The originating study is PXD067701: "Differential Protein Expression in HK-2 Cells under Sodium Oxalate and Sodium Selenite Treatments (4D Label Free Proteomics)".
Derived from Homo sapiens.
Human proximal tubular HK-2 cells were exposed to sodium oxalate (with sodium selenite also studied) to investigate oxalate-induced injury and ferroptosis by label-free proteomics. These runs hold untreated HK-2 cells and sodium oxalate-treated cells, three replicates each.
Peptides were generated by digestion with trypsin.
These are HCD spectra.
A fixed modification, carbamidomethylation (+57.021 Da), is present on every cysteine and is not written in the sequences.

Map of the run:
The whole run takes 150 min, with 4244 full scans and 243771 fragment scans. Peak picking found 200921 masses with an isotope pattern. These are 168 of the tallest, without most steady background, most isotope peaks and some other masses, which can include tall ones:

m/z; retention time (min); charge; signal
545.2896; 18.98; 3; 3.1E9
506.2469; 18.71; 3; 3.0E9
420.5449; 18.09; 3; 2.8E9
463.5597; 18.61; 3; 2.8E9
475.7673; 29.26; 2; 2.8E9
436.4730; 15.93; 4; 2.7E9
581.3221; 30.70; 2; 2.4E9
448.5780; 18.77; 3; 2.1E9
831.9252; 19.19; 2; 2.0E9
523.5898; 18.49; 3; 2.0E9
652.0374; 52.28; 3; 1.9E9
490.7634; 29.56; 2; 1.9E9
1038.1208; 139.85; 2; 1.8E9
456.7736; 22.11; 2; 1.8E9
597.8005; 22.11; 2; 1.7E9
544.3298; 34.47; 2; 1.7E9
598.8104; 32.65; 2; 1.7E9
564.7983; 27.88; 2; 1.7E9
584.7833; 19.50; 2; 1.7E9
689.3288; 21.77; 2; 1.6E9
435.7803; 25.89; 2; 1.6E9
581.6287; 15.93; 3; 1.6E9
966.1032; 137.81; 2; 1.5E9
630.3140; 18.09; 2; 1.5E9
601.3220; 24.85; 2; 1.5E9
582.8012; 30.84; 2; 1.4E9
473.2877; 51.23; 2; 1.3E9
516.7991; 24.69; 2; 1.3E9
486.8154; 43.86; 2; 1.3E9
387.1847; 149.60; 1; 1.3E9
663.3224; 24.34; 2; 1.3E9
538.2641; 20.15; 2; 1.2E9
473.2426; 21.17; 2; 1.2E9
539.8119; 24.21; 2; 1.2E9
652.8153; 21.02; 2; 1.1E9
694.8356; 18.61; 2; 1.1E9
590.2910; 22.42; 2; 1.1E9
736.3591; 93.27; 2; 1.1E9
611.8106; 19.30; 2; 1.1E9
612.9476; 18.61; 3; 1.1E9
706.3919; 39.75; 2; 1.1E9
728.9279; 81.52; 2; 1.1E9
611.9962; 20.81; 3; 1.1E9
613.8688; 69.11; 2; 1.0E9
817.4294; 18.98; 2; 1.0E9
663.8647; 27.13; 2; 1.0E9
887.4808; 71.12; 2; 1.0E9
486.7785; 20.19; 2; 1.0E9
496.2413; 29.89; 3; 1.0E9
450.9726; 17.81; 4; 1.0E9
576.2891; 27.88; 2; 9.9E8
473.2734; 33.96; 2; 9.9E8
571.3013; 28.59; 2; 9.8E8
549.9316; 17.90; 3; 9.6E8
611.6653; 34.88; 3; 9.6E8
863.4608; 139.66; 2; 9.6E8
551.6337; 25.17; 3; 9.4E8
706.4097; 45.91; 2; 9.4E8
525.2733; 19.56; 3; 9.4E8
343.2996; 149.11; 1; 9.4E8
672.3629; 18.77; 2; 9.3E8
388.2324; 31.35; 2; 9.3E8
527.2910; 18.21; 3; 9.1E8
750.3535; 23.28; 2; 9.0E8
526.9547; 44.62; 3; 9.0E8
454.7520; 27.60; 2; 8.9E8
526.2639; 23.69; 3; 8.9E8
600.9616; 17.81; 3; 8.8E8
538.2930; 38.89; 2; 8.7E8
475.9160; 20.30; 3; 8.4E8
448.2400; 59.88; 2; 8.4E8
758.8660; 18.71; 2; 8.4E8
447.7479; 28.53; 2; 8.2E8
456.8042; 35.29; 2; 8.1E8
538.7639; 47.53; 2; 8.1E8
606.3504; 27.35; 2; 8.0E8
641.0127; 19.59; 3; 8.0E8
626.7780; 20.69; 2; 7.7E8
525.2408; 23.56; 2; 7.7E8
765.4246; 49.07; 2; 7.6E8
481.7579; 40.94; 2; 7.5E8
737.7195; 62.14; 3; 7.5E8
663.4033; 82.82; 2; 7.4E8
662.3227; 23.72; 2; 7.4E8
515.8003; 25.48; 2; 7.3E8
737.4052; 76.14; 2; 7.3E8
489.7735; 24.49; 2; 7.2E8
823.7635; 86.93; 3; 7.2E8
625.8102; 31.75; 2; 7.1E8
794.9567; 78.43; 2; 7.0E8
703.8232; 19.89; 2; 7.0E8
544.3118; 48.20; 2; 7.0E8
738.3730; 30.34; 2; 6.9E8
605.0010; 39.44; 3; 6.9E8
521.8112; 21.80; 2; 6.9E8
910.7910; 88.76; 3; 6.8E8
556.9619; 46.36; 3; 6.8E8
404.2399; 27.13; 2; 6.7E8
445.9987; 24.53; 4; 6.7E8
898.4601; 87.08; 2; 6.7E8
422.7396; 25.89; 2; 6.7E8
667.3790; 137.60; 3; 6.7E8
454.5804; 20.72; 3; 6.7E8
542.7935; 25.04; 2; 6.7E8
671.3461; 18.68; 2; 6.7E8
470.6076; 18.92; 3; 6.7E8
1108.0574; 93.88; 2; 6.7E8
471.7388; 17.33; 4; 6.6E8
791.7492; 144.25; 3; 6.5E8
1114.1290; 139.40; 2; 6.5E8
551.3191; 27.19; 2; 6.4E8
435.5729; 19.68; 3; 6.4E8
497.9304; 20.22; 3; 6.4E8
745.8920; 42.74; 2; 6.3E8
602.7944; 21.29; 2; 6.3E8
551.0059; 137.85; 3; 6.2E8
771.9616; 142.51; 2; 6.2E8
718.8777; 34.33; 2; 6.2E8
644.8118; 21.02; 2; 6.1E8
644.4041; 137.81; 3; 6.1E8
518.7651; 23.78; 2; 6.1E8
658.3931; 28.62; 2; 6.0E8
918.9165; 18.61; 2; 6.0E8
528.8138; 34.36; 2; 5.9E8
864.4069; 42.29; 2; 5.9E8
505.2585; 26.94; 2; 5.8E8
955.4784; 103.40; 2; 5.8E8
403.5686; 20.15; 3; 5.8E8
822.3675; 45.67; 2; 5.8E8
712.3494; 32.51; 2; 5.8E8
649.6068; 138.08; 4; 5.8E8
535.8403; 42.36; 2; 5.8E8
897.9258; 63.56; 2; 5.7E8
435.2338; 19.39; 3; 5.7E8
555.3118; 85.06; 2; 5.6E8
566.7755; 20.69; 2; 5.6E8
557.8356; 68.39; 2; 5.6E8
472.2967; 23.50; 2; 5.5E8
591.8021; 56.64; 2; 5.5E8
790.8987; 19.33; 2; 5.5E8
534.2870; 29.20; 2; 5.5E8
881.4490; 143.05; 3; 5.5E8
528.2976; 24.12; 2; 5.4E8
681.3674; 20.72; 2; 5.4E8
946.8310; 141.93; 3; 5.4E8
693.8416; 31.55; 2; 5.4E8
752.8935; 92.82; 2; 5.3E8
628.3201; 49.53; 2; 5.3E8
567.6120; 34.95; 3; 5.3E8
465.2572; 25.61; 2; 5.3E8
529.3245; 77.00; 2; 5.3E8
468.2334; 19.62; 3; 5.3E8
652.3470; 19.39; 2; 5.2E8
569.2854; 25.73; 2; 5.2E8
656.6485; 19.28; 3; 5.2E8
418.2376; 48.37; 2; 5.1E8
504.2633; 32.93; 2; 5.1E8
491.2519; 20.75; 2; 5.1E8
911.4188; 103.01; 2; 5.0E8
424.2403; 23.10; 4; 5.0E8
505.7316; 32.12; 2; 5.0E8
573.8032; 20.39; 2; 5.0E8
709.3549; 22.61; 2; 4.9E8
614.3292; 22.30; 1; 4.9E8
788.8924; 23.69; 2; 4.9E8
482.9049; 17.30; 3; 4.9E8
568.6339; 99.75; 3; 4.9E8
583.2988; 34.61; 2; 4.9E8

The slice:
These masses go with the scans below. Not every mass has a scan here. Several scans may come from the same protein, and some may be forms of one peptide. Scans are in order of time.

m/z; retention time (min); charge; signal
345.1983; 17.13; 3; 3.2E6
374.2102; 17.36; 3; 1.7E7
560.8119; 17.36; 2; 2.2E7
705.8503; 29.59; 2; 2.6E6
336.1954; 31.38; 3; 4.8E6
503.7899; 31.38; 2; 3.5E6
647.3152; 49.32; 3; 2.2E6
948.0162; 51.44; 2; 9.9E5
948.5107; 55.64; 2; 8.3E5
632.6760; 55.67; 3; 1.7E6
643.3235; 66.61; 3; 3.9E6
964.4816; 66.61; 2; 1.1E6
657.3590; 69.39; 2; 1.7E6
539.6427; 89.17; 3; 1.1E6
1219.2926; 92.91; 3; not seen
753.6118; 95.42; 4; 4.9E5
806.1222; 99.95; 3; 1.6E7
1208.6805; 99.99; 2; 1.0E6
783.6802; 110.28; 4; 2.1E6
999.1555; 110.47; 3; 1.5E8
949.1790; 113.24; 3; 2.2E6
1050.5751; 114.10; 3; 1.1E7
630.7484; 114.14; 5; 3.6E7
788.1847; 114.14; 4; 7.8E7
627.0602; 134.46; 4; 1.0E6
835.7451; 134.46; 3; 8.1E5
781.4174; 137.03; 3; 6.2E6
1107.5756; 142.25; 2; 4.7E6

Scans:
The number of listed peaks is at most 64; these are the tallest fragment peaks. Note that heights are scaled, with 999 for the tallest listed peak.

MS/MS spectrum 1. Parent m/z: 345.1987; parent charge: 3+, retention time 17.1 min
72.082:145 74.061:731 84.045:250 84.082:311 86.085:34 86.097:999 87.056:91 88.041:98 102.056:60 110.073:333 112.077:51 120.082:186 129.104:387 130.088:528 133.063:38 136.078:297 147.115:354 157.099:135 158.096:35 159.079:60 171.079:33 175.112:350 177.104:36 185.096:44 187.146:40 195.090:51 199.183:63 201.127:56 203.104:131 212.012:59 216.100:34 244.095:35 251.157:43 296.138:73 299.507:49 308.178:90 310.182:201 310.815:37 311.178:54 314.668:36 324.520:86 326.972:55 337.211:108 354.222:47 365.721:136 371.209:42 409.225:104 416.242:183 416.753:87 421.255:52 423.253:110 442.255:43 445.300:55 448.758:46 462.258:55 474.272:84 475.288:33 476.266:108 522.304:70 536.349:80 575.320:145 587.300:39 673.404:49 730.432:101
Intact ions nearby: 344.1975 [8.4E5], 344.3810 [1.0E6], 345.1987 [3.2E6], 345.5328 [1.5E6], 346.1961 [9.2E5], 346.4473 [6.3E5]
Plausible peptides: {"TTTGHLIYK": "99%"}
Source protein: Elongation factor 1-alpha 1 (EEF1A1, P68104) (or a close relative)
Fragment matches:
| m/z | ion |
|---|---|
| 147.115 | y1 |
| 74.061 | y1^2 |
| 310.182 | y2 |
| 423.253 | y3 |
| 536.349 | y4 |
| 673.404 | y5 |
| 337.211 | y5^2 |
| 730.432 | y6 |
| 365.721 | y6^2 |
| 416.242 | y7^2 |
| 203.104 | b2 |
| 129.104 | y1-H2O |
| 130.088 | y1-NH3 |
| 185.096 | b2-H2O |
| 175.112 | a2 |
| 159.079 | TG internal |
| 195.090 | GH internal |
| 296.138 | TGH internal |
| 409.225 | TGHL internal |
| 84.082 | imm. K-NH3 |
| 86.097 | imm. L/I |
| 110.073 | imm. H |
| 136.078 | imm. Y |

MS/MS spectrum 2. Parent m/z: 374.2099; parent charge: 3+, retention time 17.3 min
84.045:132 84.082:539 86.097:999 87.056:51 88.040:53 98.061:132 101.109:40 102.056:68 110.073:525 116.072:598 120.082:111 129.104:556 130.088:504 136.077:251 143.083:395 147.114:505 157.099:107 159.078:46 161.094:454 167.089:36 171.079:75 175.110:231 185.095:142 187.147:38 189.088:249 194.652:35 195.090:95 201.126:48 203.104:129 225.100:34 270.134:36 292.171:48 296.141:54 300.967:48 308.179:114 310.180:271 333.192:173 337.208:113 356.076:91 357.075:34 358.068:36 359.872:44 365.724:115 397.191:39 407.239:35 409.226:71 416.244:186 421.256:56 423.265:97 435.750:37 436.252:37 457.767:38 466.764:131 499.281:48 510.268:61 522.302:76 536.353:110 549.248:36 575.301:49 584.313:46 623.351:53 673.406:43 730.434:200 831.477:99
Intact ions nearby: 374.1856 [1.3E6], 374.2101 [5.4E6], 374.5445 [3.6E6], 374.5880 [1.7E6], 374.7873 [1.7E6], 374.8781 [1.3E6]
Compared with scan 1, this peptide measures about 87.03 Da heavier. The peaks in common include scan 1's y2, y3, y4, y5, y5^2, y6, y6^2 and y7^2.
Plausible peptides: {"STTTGHLIYK": "99%"}
Source protein: Elongation factor 1-alpha 1 (EEF1A1, P68104) (or a close relative)
Fragment matches:
| m/z | ion |
|---|---|
| 147.114 | y1 |
| 310.180 | y2 |
| 423.265 | y3 |
| 536.353 | y4 |
| 673.406 | y5 |
| 337.208 | y5^2 |
| 730.434 | y6 |
| 365.724 | y6^2 |
| 831.477 | y7 |
| 416.244 | y7^2 |
| 466.764 | y8^2 |
| 189.088 | b2 |
| 129.104 | y1-H2O |
| 130.088 | y1-NH3 |
| 292.171 | y2-H2O |
| 407.239 | y7-H2O^2 |
| 457.767 | y8-H2O^2 |
| 171.079 | b2-H2O |
| 161.094 | a2 |
| 159.078 | TG internal |
| 175.110 | TT-CO internal |
| 185.095 | TT-H2O internal |
| 195.090 | GH internal |
| 203.104 | TT internal |
| 296.141 | TGH internal |
| 409.226 | TGHL internal |
| 84.082 | imm. K-NH3 |
| 86.097 | imm. L/I |
| 101.109 | imm. K |
| 110.073 | imm. H |
| 136.077 | imm. Y |

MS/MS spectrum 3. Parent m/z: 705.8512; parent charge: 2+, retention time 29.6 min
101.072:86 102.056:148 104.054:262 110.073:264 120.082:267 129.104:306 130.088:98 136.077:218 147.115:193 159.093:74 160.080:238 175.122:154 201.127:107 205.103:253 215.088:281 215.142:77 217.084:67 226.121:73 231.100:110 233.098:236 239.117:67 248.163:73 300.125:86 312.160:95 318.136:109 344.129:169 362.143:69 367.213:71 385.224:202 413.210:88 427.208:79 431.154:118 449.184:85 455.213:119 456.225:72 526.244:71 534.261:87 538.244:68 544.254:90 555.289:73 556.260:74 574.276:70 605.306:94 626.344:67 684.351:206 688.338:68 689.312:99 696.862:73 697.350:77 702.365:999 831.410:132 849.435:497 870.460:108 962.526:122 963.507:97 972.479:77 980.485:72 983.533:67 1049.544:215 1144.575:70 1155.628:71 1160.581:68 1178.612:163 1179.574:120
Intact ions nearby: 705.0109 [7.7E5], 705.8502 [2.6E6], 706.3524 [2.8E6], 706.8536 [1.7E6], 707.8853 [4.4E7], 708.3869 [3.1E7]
Plausible peptides: {"MTESLFPGYHTK": "99%"}
Source protein: Multifunctional procollagen lysine hydroxylase and glycosyltransferase LH3 (PLOD3, O60568)
Fragment matches:
| m/z | ion |
|---|---|
| 147.115 | y1 |
| 248.163 | y2 |
| 385.224 | y3 |
| 605.306 | y5 |
| 702.365 | y6 |
| 849.435 | y7 |
| 962.526 | y8 |
| 1049.544 | y9 |
| 233.098 | b2 |
| 362.143 | b3 |
| 129.104 | y1-H2O |
| 130.088 | y1-NH3 |
| 367.213 | y3-H2O |
| 684.351 | y6-H2O |
| 1160.581 | y10-H2O |
| 215.088 | b2-H2O |
| 344.129 | b3-H2O |
| 544.254 | b5-H2O |
| 205.103 | a2 |
| 201.127 | SL internal |
| 217.084 | ES internal |
| 231.100 | TE internal |
| 239.117 | HT internal |
| 556.260 | PGYHT internal |
| 102.056 | imm. E |
| 104.054 | imm. M |
| 110.073 | imm. H |
| 120.082 | imm. F |
| 136.077 | imm. Y |

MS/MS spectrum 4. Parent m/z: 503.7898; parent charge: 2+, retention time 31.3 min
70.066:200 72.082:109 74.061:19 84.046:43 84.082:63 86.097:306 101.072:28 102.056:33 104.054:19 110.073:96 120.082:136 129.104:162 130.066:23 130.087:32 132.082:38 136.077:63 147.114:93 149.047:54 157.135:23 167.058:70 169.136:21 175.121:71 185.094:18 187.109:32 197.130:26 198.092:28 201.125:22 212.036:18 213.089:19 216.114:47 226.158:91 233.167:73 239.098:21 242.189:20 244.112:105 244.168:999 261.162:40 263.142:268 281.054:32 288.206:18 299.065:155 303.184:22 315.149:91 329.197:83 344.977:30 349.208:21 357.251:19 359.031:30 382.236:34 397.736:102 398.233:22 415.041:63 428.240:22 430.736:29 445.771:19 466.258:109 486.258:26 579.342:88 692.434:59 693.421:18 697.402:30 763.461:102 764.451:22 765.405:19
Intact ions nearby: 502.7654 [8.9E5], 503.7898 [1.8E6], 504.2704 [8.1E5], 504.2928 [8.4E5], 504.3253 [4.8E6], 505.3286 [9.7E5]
Plausible peptides: {"GWALLHPGR": "99%"}
Source protein: Multifunctional procollagen lysine hydroxylase and glycosyltransferase LH3 (PLOD3, O60568)
Fragment matches:
| m/z | ion |
|---|---|
| 175.121 | y1 |
| 329.197 | y3 |
| 466.258 | y4 |
| 579.342 | y5 |
| 692.434 | y6 |
| 763.461 | y7 |
| 382.236 | y7^2 |
| 244.112 | b2 |
| 315.149 | b3 |
| 428.240 | b4 |
| 216.114 | a2 |
| 70.066 | imm. P |
| 86.097 | imm. L/I |
| 110.073 | imm. H |

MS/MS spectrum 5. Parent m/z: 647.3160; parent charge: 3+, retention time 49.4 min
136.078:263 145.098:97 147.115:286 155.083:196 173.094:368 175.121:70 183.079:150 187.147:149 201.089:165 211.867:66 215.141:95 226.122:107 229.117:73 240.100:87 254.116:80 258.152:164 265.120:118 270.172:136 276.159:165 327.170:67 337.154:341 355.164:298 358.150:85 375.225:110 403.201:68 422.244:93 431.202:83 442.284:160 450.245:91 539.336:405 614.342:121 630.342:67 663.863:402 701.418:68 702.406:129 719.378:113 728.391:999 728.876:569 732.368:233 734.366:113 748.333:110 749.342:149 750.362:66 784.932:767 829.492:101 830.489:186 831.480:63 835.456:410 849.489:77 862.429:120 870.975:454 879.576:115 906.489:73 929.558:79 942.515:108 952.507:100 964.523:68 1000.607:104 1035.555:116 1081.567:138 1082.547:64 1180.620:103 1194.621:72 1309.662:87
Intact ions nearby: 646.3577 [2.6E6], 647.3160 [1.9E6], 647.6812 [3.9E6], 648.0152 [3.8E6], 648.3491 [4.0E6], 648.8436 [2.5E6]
Plausible peptides: {"GKPMCVESFSDYPPLGR": "75%", "anything else": "25%"}
Source protein: Elongation factor 1-alpha 1 (EEF1A1, P68104) (or a close relative), if the peptide is right
Fragment matches:
| m/z | ion |
|---|---|
| 175.121 | y1 |
| 442.284 | y4 |
| 539.336 | y5 |
| 270.172 | y5^2 |
| 702.406 | y6 |
| 136.078 | imm. Y |

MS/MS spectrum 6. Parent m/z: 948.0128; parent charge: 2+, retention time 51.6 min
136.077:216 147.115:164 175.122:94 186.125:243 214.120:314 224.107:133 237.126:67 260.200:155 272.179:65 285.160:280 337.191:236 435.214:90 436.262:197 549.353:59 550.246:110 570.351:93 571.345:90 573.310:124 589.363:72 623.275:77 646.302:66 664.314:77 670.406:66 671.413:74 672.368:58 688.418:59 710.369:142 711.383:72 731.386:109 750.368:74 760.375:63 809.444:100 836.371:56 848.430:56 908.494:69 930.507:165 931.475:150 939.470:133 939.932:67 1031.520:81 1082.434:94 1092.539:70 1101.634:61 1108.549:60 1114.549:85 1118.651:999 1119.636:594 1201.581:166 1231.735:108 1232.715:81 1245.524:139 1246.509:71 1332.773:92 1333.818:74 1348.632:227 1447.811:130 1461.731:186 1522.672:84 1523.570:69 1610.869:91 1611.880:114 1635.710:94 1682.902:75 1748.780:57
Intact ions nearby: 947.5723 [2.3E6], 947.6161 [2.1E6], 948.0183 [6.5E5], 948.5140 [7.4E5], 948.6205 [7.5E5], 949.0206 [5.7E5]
Plausible peptides: {"NVAYDTLPIVVHGNGPTK": "90%"}
Source protein: Multifunctional procollagen lysine hydroxylase and glycosyltransferase LH3 (PLOD3, O60568)
Fragment matches:
| m/z | ion |
|---|---|
| 147.115 | y1 |
| 573.310 | y6 |
| 710.369 | y7 |
| 809.444 | y8 |
| 908.494 | y9 |
| 1118.651 | y11 |
| 1231.735 | y12 |
| 1332.773 | y13 |
| 1447.811 | y14 |
| 1610.869 | y15 |
| 214.120 | b2 |
| 285.160 | b3 |
| 664.314 | b6 |
| 1101.634 | y11-NH3 |
| 646.302 | b6-H2O |
| 760.375 | b7-NH3 |
| 186.125 | a2 |
| 136.077 | imm. Y |
| 1611.880 | y15+i |

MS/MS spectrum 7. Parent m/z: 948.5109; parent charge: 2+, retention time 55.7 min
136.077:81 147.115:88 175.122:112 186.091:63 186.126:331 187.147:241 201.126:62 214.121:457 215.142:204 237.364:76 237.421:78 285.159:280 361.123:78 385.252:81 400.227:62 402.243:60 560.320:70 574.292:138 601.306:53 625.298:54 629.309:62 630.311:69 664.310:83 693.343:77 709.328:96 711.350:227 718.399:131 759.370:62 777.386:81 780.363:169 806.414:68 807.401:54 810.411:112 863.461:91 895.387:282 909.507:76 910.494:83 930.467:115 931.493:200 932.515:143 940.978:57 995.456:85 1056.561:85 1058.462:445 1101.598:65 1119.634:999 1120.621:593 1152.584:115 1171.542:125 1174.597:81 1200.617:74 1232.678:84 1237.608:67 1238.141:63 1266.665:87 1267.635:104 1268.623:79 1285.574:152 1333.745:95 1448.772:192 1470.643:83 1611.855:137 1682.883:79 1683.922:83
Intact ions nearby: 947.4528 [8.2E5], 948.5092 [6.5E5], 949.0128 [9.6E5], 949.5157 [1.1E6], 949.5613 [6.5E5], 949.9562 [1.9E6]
Compared with scan 6, this peptide measures about 1.00 Da heavier. The peaks in common include that scan's b2, b3, b6 and y1. Shifted by that mass: scan 6's y6 to 574.292, y7 to 711.350, y9 to 909.507, y11 to 1119.634, y13 to 1333.745.
Plausible peptides: {"NVAYDTLPIVVHGN[Deamidated]GPTK": "95%"}
Source protein: Multifunctional procollagen lysine hydroxylase and glycosyltransferase LH3 (PLOD3, O60568)
Fragment matches:
| m/z | ion |
|---|---|
| 147.115 | y1 |
| 402.243 | y4 |
| 574.292 | y6 |
| 711.350 | y7 |
| 810.411 | y8 |
| 909.507 | y9 |
| 1119.634 | y11 |
| 560.320 | y11^2 |
| 1232.678 | y12 |
| 1333.745 | y13 |
| 1448.772 | y14 |
| 1611.855 | y15 |
| 806.414 | y15^2 |
| 1682.883 | y16 |
| 214.121 | b2 |
| 285.159 | b3 |
| 664.310 | b6 |
| 777.386 | b7 |
| 693.343 | y7-H2O |
| 1101.598 | y11-H2O |
| 759.370 | b7-H2O |
| 186.126 | a2 |
| 187.147 | TL-CO internal |
| 215.142 | TL internal |
| 136.077 | imm. Y |

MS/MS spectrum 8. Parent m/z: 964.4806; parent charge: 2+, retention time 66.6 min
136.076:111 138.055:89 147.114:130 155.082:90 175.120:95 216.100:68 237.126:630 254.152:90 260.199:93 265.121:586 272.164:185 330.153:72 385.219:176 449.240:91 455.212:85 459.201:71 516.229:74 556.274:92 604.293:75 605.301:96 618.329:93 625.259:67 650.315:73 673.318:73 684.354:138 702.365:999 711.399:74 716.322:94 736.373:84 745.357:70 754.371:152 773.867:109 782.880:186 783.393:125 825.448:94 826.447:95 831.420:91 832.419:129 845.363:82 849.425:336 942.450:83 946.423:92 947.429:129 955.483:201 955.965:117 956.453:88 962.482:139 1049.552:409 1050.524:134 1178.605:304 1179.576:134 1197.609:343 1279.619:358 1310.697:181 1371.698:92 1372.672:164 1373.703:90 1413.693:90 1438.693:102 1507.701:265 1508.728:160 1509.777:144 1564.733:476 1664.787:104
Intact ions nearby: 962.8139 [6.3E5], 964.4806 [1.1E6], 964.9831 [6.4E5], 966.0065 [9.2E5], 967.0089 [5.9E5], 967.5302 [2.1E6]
Compared with scan 3, the neutral mass is about 517.26 Da heavier. Shared peaks include scan 3's y1, y3, y5, y6, y7 and y9.
Plausible peptides: {"TYVGPMTESLFPGYHTK": "99%"}
Source protein: Multifunctional procollagen lysine hydroxylase and glycosyltransferase LH3 (PLOD3, O60568)
Fragment matches:
| m/z | ion |
|---|---|
| 147.114 | y1 |
| 385.219 | y3 |
| 605.301 | y5 |
| 702.365 | y6 |
| 849.425 | y7 |
| 1049.552 | y9 |
| 1178.605 | y10 |
| 1279.619 | y11 |
| 1507.701 | y13 |
| 754.371 | y13^2 |
| 1564.733 | y14 |
| 782.880 | y14^2 |
| 832.419 | y15^2 |
| 265.121 | b2 |
| 684.354 | y6-H2O |
| 831.420 | y7-H2O |
| 745.357 | y13-H2O^2 |
| 773.867 | y14-H2O^2 |
| 237.126 | a2 |
| 955.483 | p-H2O^2 |
| 955.965 | p-NH3^2 |
| 155.082 | GP internal |
| 254.152 | VGP internal |
| 459.201 | GYHT internal |
| 136.076 | imm. Y |

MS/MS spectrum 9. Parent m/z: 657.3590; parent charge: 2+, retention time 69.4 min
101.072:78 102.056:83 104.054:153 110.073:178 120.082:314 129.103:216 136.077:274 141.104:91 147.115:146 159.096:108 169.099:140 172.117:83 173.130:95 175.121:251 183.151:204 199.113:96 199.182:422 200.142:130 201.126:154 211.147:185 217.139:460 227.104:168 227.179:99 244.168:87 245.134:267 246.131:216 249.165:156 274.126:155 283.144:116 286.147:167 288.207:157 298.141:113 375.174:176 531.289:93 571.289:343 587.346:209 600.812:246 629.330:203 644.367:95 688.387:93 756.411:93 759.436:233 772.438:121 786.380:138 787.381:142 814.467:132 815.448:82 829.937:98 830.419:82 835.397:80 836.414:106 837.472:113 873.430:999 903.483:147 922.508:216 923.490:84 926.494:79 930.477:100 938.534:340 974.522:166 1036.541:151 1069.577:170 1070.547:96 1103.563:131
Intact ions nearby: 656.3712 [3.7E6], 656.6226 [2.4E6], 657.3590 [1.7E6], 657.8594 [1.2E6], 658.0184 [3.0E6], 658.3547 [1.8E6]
Plausible peptides: {"LPEAMQLLQDR": "99%"}
Source protein: Pre-rRNA-processing protein TSR1 homolog (TSR1, Q2NL82)
Fragment matches:
| m/z | ion |
|---|---|
| 175.121 | y1 |
| 531.289 | y4 |
| 772.438 | y6 |
| 903.483 | y7 |
| 974.522 | y8 |
| 1103.563 | y9 |
| 600.812 | y10^2 |
| 211.147 | b2 |
| 183.151 | a2 |
| 101.072 | imm. Q |
| 102.056 | imm. E |
| 104.054 | imm. M |

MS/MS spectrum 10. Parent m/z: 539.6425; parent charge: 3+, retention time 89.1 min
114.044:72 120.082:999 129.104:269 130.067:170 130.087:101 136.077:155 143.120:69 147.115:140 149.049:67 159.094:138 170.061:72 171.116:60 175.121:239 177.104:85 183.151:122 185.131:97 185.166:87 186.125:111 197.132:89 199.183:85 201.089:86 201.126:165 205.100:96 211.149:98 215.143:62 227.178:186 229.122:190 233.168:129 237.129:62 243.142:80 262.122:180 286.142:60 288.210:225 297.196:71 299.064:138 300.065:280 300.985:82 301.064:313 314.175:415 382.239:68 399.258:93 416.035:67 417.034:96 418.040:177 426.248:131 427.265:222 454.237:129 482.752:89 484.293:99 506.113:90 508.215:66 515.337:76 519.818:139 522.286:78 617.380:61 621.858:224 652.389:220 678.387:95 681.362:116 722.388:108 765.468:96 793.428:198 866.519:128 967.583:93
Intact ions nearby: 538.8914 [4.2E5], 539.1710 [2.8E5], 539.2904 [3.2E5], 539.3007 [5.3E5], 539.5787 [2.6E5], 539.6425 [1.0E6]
Plausible peptides: {"GGFIGFATTIHQIVR": "99%"}
Source protein: Multifunctional procollagen lysine hydroxylase and glycosyltransferase LH3 (PLOD3, O60568)
Fragment matches:
| m/z | ion |
|---|---|
| 175.121 | y1 |
| 515.337 | y4 |
| 652.389 | y5 |
| 765.468 | y6 |
| 866.519 | y7 |
| 967.583 | y8 |
| 484.293 | y8^2 |
| 519.818 | y9^2 |
| 621.858 | y11^2 |
| 678.387 | y12^2 |
| 262.122 | b3 |
| 120.082 | imm. F |

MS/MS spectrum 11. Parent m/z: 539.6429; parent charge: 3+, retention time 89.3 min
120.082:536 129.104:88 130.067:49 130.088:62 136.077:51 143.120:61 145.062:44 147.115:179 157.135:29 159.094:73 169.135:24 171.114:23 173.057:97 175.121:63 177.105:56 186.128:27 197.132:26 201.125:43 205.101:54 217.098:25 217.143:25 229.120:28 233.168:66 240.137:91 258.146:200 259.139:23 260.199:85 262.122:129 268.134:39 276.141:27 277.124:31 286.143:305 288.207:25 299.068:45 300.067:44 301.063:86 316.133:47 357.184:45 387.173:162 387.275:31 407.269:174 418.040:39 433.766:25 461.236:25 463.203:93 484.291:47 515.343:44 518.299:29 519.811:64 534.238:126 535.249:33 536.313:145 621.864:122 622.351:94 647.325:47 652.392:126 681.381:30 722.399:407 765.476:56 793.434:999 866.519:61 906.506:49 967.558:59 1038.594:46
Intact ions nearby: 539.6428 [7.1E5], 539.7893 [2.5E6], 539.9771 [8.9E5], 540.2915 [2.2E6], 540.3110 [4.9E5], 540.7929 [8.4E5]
The same precursor as scan 10 and at about the same time. The peaks in common include scan 10's b3, y1, y5, y6, y7, y8^2, y9^2 and y11^2.
Plausible peptides: {"GGFIGFATTIHQIVR": "99%"}
Source protein: Multifunctional procollagen lysine hydroxylase and glycosyltransferase LH3 (PLOD3, O60568)
Fragment matches:
| m/z | ion |
|---|---|
| 175.121 | y1 |
| 387.275 | y3 |
| 652.392 | y5 |
| 765.476 | y6 |
| 866.519 | y7 |
| 433.766 | y7^2 |
| 967.558 | y8 |
| 484.291 | y8^2 |
| 1038.594 | y9 |
| 519.811 | y9^2 |
| 621.864 | y11^2 |
| 262.122 | b3 |
| 120.082 | imm. F |

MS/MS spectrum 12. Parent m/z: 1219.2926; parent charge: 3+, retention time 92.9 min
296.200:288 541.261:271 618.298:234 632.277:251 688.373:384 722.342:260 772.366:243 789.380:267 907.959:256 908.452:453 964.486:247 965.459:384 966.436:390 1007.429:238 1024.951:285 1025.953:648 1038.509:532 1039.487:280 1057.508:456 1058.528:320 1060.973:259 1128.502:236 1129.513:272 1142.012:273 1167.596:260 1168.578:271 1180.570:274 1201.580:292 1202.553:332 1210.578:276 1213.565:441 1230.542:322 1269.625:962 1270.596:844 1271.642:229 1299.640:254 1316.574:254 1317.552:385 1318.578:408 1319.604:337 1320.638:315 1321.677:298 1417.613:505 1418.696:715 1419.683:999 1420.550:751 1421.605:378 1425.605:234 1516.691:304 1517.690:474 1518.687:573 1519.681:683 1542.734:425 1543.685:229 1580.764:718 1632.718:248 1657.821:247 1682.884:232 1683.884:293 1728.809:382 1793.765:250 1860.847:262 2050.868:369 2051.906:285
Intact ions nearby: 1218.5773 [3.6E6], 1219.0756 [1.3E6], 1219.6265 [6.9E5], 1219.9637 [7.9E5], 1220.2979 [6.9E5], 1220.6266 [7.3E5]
Plausible peptides: {"VTLFLHNNEVFHEPHIADSWPQLQDHFSAVK": "60%", "anything else": "40%"}
Source protein: Multifunctional procollagen lysine hydroxylase and glycosyltransferase LH3 (PLOD3, O60568), if the peptide is right
Fragment matches:
| m/z | ion |
|---|---|
| 688.373 | y6 |
| 1269.625 | y11 |
| 1542.734 | y13 |
| 1657.821 | y14 |
| 1728.809 | y15 |
| 1038.509 | y18^2 |
| 1167.596 | b10 |
| 1580.764 | b13 |
| 907.959 | b15^2 |
| 964.486 | b16^2 |
| 1057.508 | b18^2 |
| 296.200 | b3-H2O |
| 1418.696 | b24-NH3^2 |
| 1213.565 | p-NH3^3 |

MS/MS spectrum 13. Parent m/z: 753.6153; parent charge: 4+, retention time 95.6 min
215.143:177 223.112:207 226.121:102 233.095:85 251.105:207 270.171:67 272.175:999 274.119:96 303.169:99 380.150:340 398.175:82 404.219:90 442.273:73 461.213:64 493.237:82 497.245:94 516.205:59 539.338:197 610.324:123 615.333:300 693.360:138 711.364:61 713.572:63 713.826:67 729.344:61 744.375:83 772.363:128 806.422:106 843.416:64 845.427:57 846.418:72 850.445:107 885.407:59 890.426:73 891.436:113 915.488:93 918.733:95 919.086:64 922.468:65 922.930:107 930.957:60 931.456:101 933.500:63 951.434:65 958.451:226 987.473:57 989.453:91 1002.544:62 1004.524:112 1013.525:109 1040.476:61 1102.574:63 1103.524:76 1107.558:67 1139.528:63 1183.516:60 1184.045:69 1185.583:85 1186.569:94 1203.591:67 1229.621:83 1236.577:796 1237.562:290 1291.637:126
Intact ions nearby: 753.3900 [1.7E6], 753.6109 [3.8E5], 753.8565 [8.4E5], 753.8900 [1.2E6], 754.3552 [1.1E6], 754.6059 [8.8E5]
Plausible peptides: {"SGDAAIVDMVPGKPM[Oxidation]CVESFSDYPPLGR": "35%", "SGDAAIVDM[Oxidation]VPGKPMCVESFSDYPPLGR": "25%", "anything else": "40%"}
Source protein: Elongation factor 1-alpha 1 (EEF1A1, P68104) (or a close relative), if the peptide is right
Fragment matches for the first candidate:
| m/z | ion |
|---|---|
| 442.273 | y4 |
| 539.338 | y5 |
| 270.171 | y5^2 |
| 729.344 | b8 |
| 497.245 | b6-H2O |

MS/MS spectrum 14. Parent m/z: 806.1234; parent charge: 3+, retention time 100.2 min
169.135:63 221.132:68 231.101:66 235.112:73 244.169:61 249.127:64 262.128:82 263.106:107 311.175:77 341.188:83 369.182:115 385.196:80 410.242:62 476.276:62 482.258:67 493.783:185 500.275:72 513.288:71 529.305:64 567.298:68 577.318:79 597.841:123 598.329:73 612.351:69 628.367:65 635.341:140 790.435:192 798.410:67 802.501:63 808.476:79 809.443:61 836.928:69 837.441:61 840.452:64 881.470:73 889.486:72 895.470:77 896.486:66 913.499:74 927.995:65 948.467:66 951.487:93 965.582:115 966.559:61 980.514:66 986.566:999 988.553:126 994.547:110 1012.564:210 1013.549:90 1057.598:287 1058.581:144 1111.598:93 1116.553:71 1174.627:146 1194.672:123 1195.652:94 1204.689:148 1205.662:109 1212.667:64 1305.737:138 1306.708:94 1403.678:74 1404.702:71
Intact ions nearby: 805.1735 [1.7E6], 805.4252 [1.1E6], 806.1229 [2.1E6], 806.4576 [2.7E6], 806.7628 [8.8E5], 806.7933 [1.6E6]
Plausible peptides: {"ETGVLKPGMVVTFAPVNVTTEVK": "99%"}
Source protein: Elongation factor 1-alpha 1 (EEF1A1, P68104) (or a close relative)
Fragment matches:
| m/z | ion |
|---|---|
| 476.276 | y4 |
| 577.318 | y5 |
| 790.435 | y7 |
| 889.486 | y8 |
| 986.566 | y9 |
| 493.783 | y9^2 |
| 1057.598 | y10 |
| 529.305 | y10^2 |
| 1204.689 | y11 |
| 1305.737 | y12 |
| 231.101 | b2 |
| 500.275 | b5 |
| 628.367 | b6 |
| 913.499 | b9 |
| 1012.564 | b10 |
| 1111.598 | b11 |
| 1212.667 | b12 |
| 809.443 | y15-NH3^2 |
| 837.441 | y16-H2O^2 |
| 369.182 | b4-H2O |
| 482.258 | b5-H2O |
| 895.470 | b9-H2O |
| 994.547 | b10-H2O |
| 1194.672 | b12-H2O |
| 1195.652 | b12-NH3 |
| 597.841 | b12-H2O^2 |
| 598.329 | b12-NH3^2 |
| 221.132 | TF-CO internal |
| 249.127 | TF internal |
| 311.175 | PVN internal |
| 385.196 | PGMV internal |
| 410.242 | PVNV internal |

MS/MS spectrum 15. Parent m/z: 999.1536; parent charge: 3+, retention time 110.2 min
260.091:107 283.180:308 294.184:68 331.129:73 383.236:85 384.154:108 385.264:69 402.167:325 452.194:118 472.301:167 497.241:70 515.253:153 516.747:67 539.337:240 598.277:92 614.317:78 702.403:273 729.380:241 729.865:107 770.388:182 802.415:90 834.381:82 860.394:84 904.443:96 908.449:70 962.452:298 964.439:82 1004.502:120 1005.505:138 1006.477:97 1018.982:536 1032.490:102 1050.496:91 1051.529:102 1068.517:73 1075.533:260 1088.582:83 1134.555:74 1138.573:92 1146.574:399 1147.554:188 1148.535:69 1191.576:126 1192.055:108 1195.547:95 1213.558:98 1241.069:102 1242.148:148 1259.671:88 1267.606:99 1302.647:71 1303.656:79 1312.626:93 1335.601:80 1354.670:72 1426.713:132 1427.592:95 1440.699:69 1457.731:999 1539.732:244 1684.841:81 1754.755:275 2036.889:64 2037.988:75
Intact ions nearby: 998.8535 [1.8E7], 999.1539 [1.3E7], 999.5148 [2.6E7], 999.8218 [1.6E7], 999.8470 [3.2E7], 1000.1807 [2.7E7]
Plausible peptides: {"SGDAAIVDMVPGKPMCVESFSDYPPLGR": "99%"}
Source protein: Elongation factor 1-alpha 1 (EEF1A1, P68104) (or a close relative)
Fragment matches:
| m/z | ion |
|---|---|
| 539.337 | y5 |
| 702.403 | y6 |
| 904.443 | y8 |
| 1051.529 | y9 |
| 1138.573 | y10 |
| 1267.606 | y11 |
| 1018.982 | y18^2 |
| 1068.517 | y19^2 |
| 1191.576 | y21^2 |
| 1241.069 | y22^2 |
| 260.091 | b3 |
| 331.129 | b4 |
| 402.167 | b5 |
| 515.253 | b6 |
| 614.317 | b7 |
| 860.394 | b9 |
| 384.154 | b5-H2O |
| 497.241 | b6-H2O |
| 964.439 | b19-NH3^2 |
| 283.180 | PGK internal |
Probably mixed in: ADHQPLTEASYVNLPTIALCNTDSPLR, charge 3, m/z 999.51; its peaks: b4 452.194, y7 802.415, y8 962.452, b10 1050.496, y9 1075.533, y10 1146.574, b11 1213.558, b12 1312.626

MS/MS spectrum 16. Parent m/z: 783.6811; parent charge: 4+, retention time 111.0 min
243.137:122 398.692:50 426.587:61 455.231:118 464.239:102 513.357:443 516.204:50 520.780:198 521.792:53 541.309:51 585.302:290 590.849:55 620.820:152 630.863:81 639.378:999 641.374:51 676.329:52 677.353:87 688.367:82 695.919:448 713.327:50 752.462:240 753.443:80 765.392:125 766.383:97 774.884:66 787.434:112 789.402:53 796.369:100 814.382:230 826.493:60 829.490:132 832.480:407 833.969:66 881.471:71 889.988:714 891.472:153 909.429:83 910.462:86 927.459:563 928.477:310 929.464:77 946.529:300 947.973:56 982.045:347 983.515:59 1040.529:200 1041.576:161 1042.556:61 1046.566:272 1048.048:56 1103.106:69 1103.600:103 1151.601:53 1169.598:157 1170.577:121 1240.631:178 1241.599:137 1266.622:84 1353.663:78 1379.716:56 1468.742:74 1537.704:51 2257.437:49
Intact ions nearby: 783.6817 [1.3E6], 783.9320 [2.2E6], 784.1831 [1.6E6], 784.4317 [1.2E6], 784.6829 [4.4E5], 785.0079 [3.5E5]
Plausible peptides: {"KD[Dehydrated]GNASGTTLLEALDCILPPTRPTDKPLR": "25%", "KDGNAS[Dehydrated]GTTLLEALDCILPPTRPTDKPLR": "25%", "KDGNASGT[Dehydrated]TLLEALDCILPPTRPTDKPLR": "25%", "KDGNASGTT[Dehydrated]LLEALDCILPPTRPTDKPLR": "15%", "anything else": "10%"}
Source protein: Elongation factor 1-alpha 1 (EEF1A1, P68104) (or a close relative)
Fragment matches for the first candidate:
| m/z | ion |
|---|---|
| 513.357 | y4 |
| 826.493 | y7 |
| 590.849 | y10^2 |
| 639.378 | y11^2 |
| 426.587 | y11^3 |
| 695.919 | y12^2 |
| 752.462 | y13^2 |
| 832.480 | y14^2 |
| 889.988 | y15^2 |
| 946.529 | y16^2 |
| 982.045 | y17^2 |
| 1046.566 | y18^2 |
| 1103.106 | y19^2 |
| 713.327 | b8 |
| 814.382 | b9 |
| 927.459 | b10 |
| 464.239 | b10^2 |
| 1040.529 | b11 |
| 520.780 | b11^2 |
| 1169.598 | b12 |
| 585.302 | b12^2 |
| 1240.631 | b13 |
| 620.820 | b13^2 |
| 677.353 | b14^2 |
| 1468.742 | b15 |
| 630.863 | y11-NH3^2 |
| 881.471 | y15-NH3^2 |
| 796.369 | b9-H2O |
| 398.692 | b9-H2O^2 |
| 909.429 | b10-H2O |
| 455.231 | b10-H2O^2 |
| 1151.601 | b12-H2O |
| 243.137 | LE internal |
| 1103.600 | y19^2+i |

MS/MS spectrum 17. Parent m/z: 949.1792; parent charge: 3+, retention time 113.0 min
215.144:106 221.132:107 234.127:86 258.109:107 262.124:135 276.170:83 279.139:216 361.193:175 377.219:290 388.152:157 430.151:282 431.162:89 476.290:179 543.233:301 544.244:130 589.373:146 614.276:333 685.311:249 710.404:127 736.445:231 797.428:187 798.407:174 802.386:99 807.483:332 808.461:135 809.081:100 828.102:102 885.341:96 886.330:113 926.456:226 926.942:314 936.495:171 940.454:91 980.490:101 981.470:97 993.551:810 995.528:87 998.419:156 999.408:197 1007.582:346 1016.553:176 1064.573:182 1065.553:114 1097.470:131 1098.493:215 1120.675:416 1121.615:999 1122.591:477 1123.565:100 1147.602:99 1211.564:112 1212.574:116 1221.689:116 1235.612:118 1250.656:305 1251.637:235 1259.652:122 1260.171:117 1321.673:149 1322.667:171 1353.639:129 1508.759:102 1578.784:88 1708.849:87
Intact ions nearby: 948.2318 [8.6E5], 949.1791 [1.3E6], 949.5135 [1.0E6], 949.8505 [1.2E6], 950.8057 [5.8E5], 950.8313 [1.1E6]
Plausible peptides: unknown

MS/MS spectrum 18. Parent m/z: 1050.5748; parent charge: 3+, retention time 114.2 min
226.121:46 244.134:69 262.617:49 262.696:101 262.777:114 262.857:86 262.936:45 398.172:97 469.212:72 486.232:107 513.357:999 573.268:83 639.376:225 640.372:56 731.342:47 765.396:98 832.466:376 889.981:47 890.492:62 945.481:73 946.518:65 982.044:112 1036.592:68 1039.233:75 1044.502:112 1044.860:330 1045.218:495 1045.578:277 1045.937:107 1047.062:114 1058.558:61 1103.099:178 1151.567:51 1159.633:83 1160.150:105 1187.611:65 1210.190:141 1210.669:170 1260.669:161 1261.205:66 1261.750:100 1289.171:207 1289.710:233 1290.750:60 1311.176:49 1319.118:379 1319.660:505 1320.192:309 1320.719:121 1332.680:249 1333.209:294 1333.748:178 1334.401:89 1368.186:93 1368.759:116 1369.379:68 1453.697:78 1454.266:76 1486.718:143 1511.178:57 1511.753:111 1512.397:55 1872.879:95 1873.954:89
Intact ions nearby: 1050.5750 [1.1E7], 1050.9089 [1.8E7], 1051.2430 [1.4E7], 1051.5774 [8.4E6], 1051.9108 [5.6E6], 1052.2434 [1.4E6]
Plausible peptides: {"KDGNASGTTLLEALDCILPPTRPTDKPLR": "90%"}
Source protein: Elongation factor 1-alpha 1 (EEF1A1, P68104) (or a close relative)
Fragment matches:
| m/z | ion |
|---|---|
| 513.357 | y4 |
| 639.376 | y11^2 |
| 832.466 | y14^2 |
| 889.981 | y15^2 |
| 946.518 | y16^2 |
| 982.044 | y17^2 |
| 1103.099 | y19^2 |
| 1159.633 | y20^2 |
| 1210.190 | y21^2 |
| 244.134 | b2 |
| 486.232 | b5 |
| 573.268 | b6 |
| 731.342 | b8 |
| 945.481 | b10 |
| 1058.558 | b11 |
| 1187.611 | b12 |
| 1486.718 | b15 |
| 226.121 | b2-H2O |
| 398.172 | b4-NH3 |
| 469.212 | b5-NH3 |

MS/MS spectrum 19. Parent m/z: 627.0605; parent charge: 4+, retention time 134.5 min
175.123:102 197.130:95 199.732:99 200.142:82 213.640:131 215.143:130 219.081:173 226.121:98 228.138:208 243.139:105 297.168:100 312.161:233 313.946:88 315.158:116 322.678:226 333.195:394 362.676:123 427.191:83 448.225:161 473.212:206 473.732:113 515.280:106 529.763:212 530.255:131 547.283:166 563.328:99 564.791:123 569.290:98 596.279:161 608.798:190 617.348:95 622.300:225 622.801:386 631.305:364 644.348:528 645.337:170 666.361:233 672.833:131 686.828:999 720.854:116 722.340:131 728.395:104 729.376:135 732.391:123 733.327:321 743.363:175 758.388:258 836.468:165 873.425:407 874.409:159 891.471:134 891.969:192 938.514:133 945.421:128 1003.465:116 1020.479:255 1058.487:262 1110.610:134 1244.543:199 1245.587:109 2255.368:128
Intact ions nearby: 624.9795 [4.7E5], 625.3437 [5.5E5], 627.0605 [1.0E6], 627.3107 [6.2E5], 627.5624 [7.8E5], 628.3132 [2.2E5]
Plausible peptides: {"DTEHLHPDLWQIFDNPVDWK": "99%"}
Source protein: Multifunctional procollagen lysine hydroxylase and glycosyltransferase LH3 (PLOD3, O60568)
Fragment matches:
| m/z | ion |
|---|---|
| 333.195 | y2 |
| 448.225 | y3 |
| 547.283 | y4 |
| 644.348 | y5 |
| 322.678 | y5^2 |
| 758.388 | y6 |
| 873.425 | y7 |
| 1020.479 | y8 |
| 631.305 | y10^2 |
| 596.279 | b5 |
| 733.327 | b6 |
| 945.421 | b8 |
| 473.212 | b8^2 |
| 1058.487 | b9 |
| 529.763 | b9^2 |
| 686.828 | b11^2 |
| 743.363 | b12^2 |
| 874.409 | b14^2 |
| 530.255 | y4-NH3 |
| 1003.465 | y8-NH3 |
| 622.300 | y10-H2O^2 |
| 622.801 | p-NH3^4 |
| 197.130 | PV internal |

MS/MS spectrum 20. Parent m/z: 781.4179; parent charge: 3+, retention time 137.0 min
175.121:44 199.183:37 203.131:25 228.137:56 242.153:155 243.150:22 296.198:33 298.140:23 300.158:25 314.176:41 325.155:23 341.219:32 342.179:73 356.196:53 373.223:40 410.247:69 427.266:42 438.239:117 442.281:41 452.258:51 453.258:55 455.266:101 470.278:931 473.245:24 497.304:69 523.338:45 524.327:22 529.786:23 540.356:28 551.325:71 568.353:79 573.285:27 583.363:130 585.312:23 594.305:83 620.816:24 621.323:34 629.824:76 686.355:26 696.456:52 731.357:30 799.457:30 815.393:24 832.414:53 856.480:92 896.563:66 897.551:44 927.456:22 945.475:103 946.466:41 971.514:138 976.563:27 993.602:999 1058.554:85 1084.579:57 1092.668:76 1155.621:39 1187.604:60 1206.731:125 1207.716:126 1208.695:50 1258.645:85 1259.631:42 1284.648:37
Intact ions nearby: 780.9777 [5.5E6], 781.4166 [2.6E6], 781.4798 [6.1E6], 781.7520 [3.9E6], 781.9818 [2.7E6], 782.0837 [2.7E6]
Compared with scan 18, the neutral mass is about 807.47 Da lighter. The peaks in common include that scan's b10, b11 and b12.
Plausible peptides: {"KDGNASGTTLLEALDCILPPTR": "90%"}
Source protein: Elongation factor 1-alpha 1 (EEF1A1, P68104) (or a close relative)
Fragment matches:
| m/z | ion |
|---|---|
| 175.121 | y1 |
| 373.223 | y3 |
| 470.278 | y4 |
| 583.363 | y5 |
| 696.456 | y6 |
| 856.480 | y7 |
| 971.514 | y8 |
| 1155.621 | y10 |
| 945.475 | b10 |
| 473.245 | b10^2 |
| 1058.554 | b11 |
| 529.786 | b11^2 |
| 1187.604 | b12 |
| 594.305 | b12^2 |
| 1258.645 | b13 |
| 629.824 | b13^2 |
| 356.196 | y3-NH3 |
| 927.456 | b10-H2O |
| 620.816 | b13-H2O^2 |
| 815.393 | b16-NH3^2 |
| 300.158 | ALD internal |
| 314.176 | LEA internal |
| 621.323 | b13-H2O^2+i |

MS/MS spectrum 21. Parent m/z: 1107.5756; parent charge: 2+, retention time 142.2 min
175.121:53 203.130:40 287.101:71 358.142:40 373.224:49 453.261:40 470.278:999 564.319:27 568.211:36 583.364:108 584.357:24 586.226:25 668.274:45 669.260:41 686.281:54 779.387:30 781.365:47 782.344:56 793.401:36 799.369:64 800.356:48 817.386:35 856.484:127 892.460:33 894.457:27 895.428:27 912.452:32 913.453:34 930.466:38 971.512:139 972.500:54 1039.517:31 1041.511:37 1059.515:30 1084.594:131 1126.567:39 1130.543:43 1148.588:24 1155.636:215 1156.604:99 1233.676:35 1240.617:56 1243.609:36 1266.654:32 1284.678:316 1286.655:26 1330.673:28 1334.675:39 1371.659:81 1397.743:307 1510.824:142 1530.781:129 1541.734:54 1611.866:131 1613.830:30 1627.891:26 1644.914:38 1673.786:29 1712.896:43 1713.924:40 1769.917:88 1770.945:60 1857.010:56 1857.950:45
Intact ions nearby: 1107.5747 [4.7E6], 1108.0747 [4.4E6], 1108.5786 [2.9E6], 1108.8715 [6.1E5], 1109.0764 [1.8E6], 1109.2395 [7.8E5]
Relative to scan 20, this peptide measures about 128.10 Da lighter. The peaks in common include scan 20's y1, y3, y4, y5, y7, y8 and y10. Shifted by that mass: scan 20's b10 to 817.386 (b9 here), b11 to 930.466 (b10 here), b12 to 1059.515 (b11 here), b13 to 1130.543 (b12 here).
Plausible peptides: {"DGNASGTTLLEALDCILPPTR": "99%"}
Source protein: Elongation factor 1-alpha 1 (EEF1A1, P68104) (or a close relative)
Fragment matches:
| m/z | ion |
|---|---|
| 175.121 | y1 |
| 373.224 | y3 |
| 470.278 | y4 |
| 583.364 | y5 |
| 856.484 | y7 |
| 971.512 | y8 |
| 1084.594 | y9 |
| 1155.636 | y10 |
| 1284.678 | y11 |
| 1397.743 | y12 |
| 1510.824 | y13 |
| 1611.866 | y14 |
| 1857.010 | y17 |
| 287.101 | b3 |
| 358.142 | b4 |
| 817.386 | b9 |
| 930.466 | b10 |
| 1059.515 | b11 |
| 1130.543 | b12 |
| 1243.609 | b13 |
| 1266.654 | y11-H2O |
| 586.226 | b7-NH3 |
| 686.281 | b8-H2O |
| 799.369 | b9-H2O |
| 800.356 | b9-NH3 |
| 912.452 | b10-H2O |
| 913.453 | b10-NH3 |
| 1041.511 | b11-H2O |

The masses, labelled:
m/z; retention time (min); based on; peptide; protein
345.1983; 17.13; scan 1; TTTGHLIYK; EEF1A1 (or a close relative)
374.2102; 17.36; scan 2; STTTGHLIYK; EEF1A1 (or a close relative)
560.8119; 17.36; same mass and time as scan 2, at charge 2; STTTGHLIYK; EEF1A1 (or a close relative)
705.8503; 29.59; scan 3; MTESLFPGYHTK; PLOD3
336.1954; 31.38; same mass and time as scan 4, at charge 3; GWALLHPGR; PLOD3
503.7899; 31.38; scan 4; GWALLHPGR; PLOD3
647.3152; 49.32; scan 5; GKPMCVESFSDYPPLGR (uncertain); EEF1A1 (or a close relative), if the peptide is right
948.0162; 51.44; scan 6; NVAYDTLPIVVHGNGPTK; PLOD3
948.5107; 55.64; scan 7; NVAYDTLPIVVHGN[Deamidated]GPTK; PLOD3
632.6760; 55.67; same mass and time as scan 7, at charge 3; NVAYDTLPIVVHGN[Deamidated]GPTK; PLOD3
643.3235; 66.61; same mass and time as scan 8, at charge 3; TYVGPMTESLFPGYHTK; PLOD3
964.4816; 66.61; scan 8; TYVGPMTESLFPGYHTK; PLOD3
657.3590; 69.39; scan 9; LPEAMQLLQDR; TSR1
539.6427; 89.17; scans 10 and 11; GGFIGFATTIHQIVR; PLOD3
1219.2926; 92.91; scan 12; VTLFLHNNEVFHEPHIADSWPQLQDHFSAVK (uncertain); PLOD3, if the peptide is right
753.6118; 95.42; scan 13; SGDAAIVDMVPGKPM[Oxidation]CVESFSDYPPLGR (only a guess); EEF1A1 (or a close relative), if the peptide is right
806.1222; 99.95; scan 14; ETGVLKPGMVVTFAPVNVTTEVK; EEF1A1 (or a close relative)
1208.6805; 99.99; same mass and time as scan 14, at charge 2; ETGVLKPGMVVTFAPVNVTTEVK; EEF1A1 (or a close relative)
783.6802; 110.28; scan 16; KD[Dehydrated]GNASGTTLLEALDCILPPTRPTDKPLR (site uncertain); EEF1A1 (or a close relative)
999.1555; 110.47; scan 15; SGDAAIVDMVPGKPMCVESFSDYPPLGR; EEF1A1 (or a close relative)
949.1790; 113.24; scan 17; not assigned; -
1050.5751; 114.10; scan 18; KDGNASGTTLLEALDCILPPTRPTDKPLR; EEF1A1 (or a close relative)
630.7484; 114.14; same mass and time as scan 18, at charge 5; KDGNASGTTLLEALDCILPPTRPTDKPLR; EEF1A1 (or a close relative)
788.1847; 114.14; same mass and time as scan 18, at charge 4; KDGNASGTTLLEALDCILPPTRPTDKPLR; EEF1A1 (or a close relative)
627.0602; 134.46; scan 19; DTEHLHPDLWQIFDNPVDWK; PLOD3
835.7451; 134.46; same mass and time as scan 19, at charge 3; DTEHLHPDLWQIFDNPVDWK; PLOD3
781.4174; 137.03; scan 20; KDGNASGTTLLEALDCILPPTR; EEF1A1 (or a close relative)
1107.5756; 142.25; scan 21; DGNASGTTLLEALDCILPPTR; EEF1A1 (or a close relative)

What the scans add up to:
- Scans 1, 2, 14, 15, 16, 18, 20 and 21: 7 peptides of Elongation factor 1-alpha 1 (EEF1A1, P68104). These scans cover residues 21-30, 219-247, 268-290 and 396-423 of its 462 residues. Each could also come from a close relative. Scans 5 and 13 may belong here too.
- Scans 3, 4, 6, 7, 8, 10, 11 and 19: 6 peptides of Multifunctional procollagen lysine hydroxylase and glycosyltransferase LH3 (PLOD3, O60568). These scans cover residues 167-181, 242-259, 522-541, 629-645 and 706-714 of its 738 residues. Scan 12 may belong here too.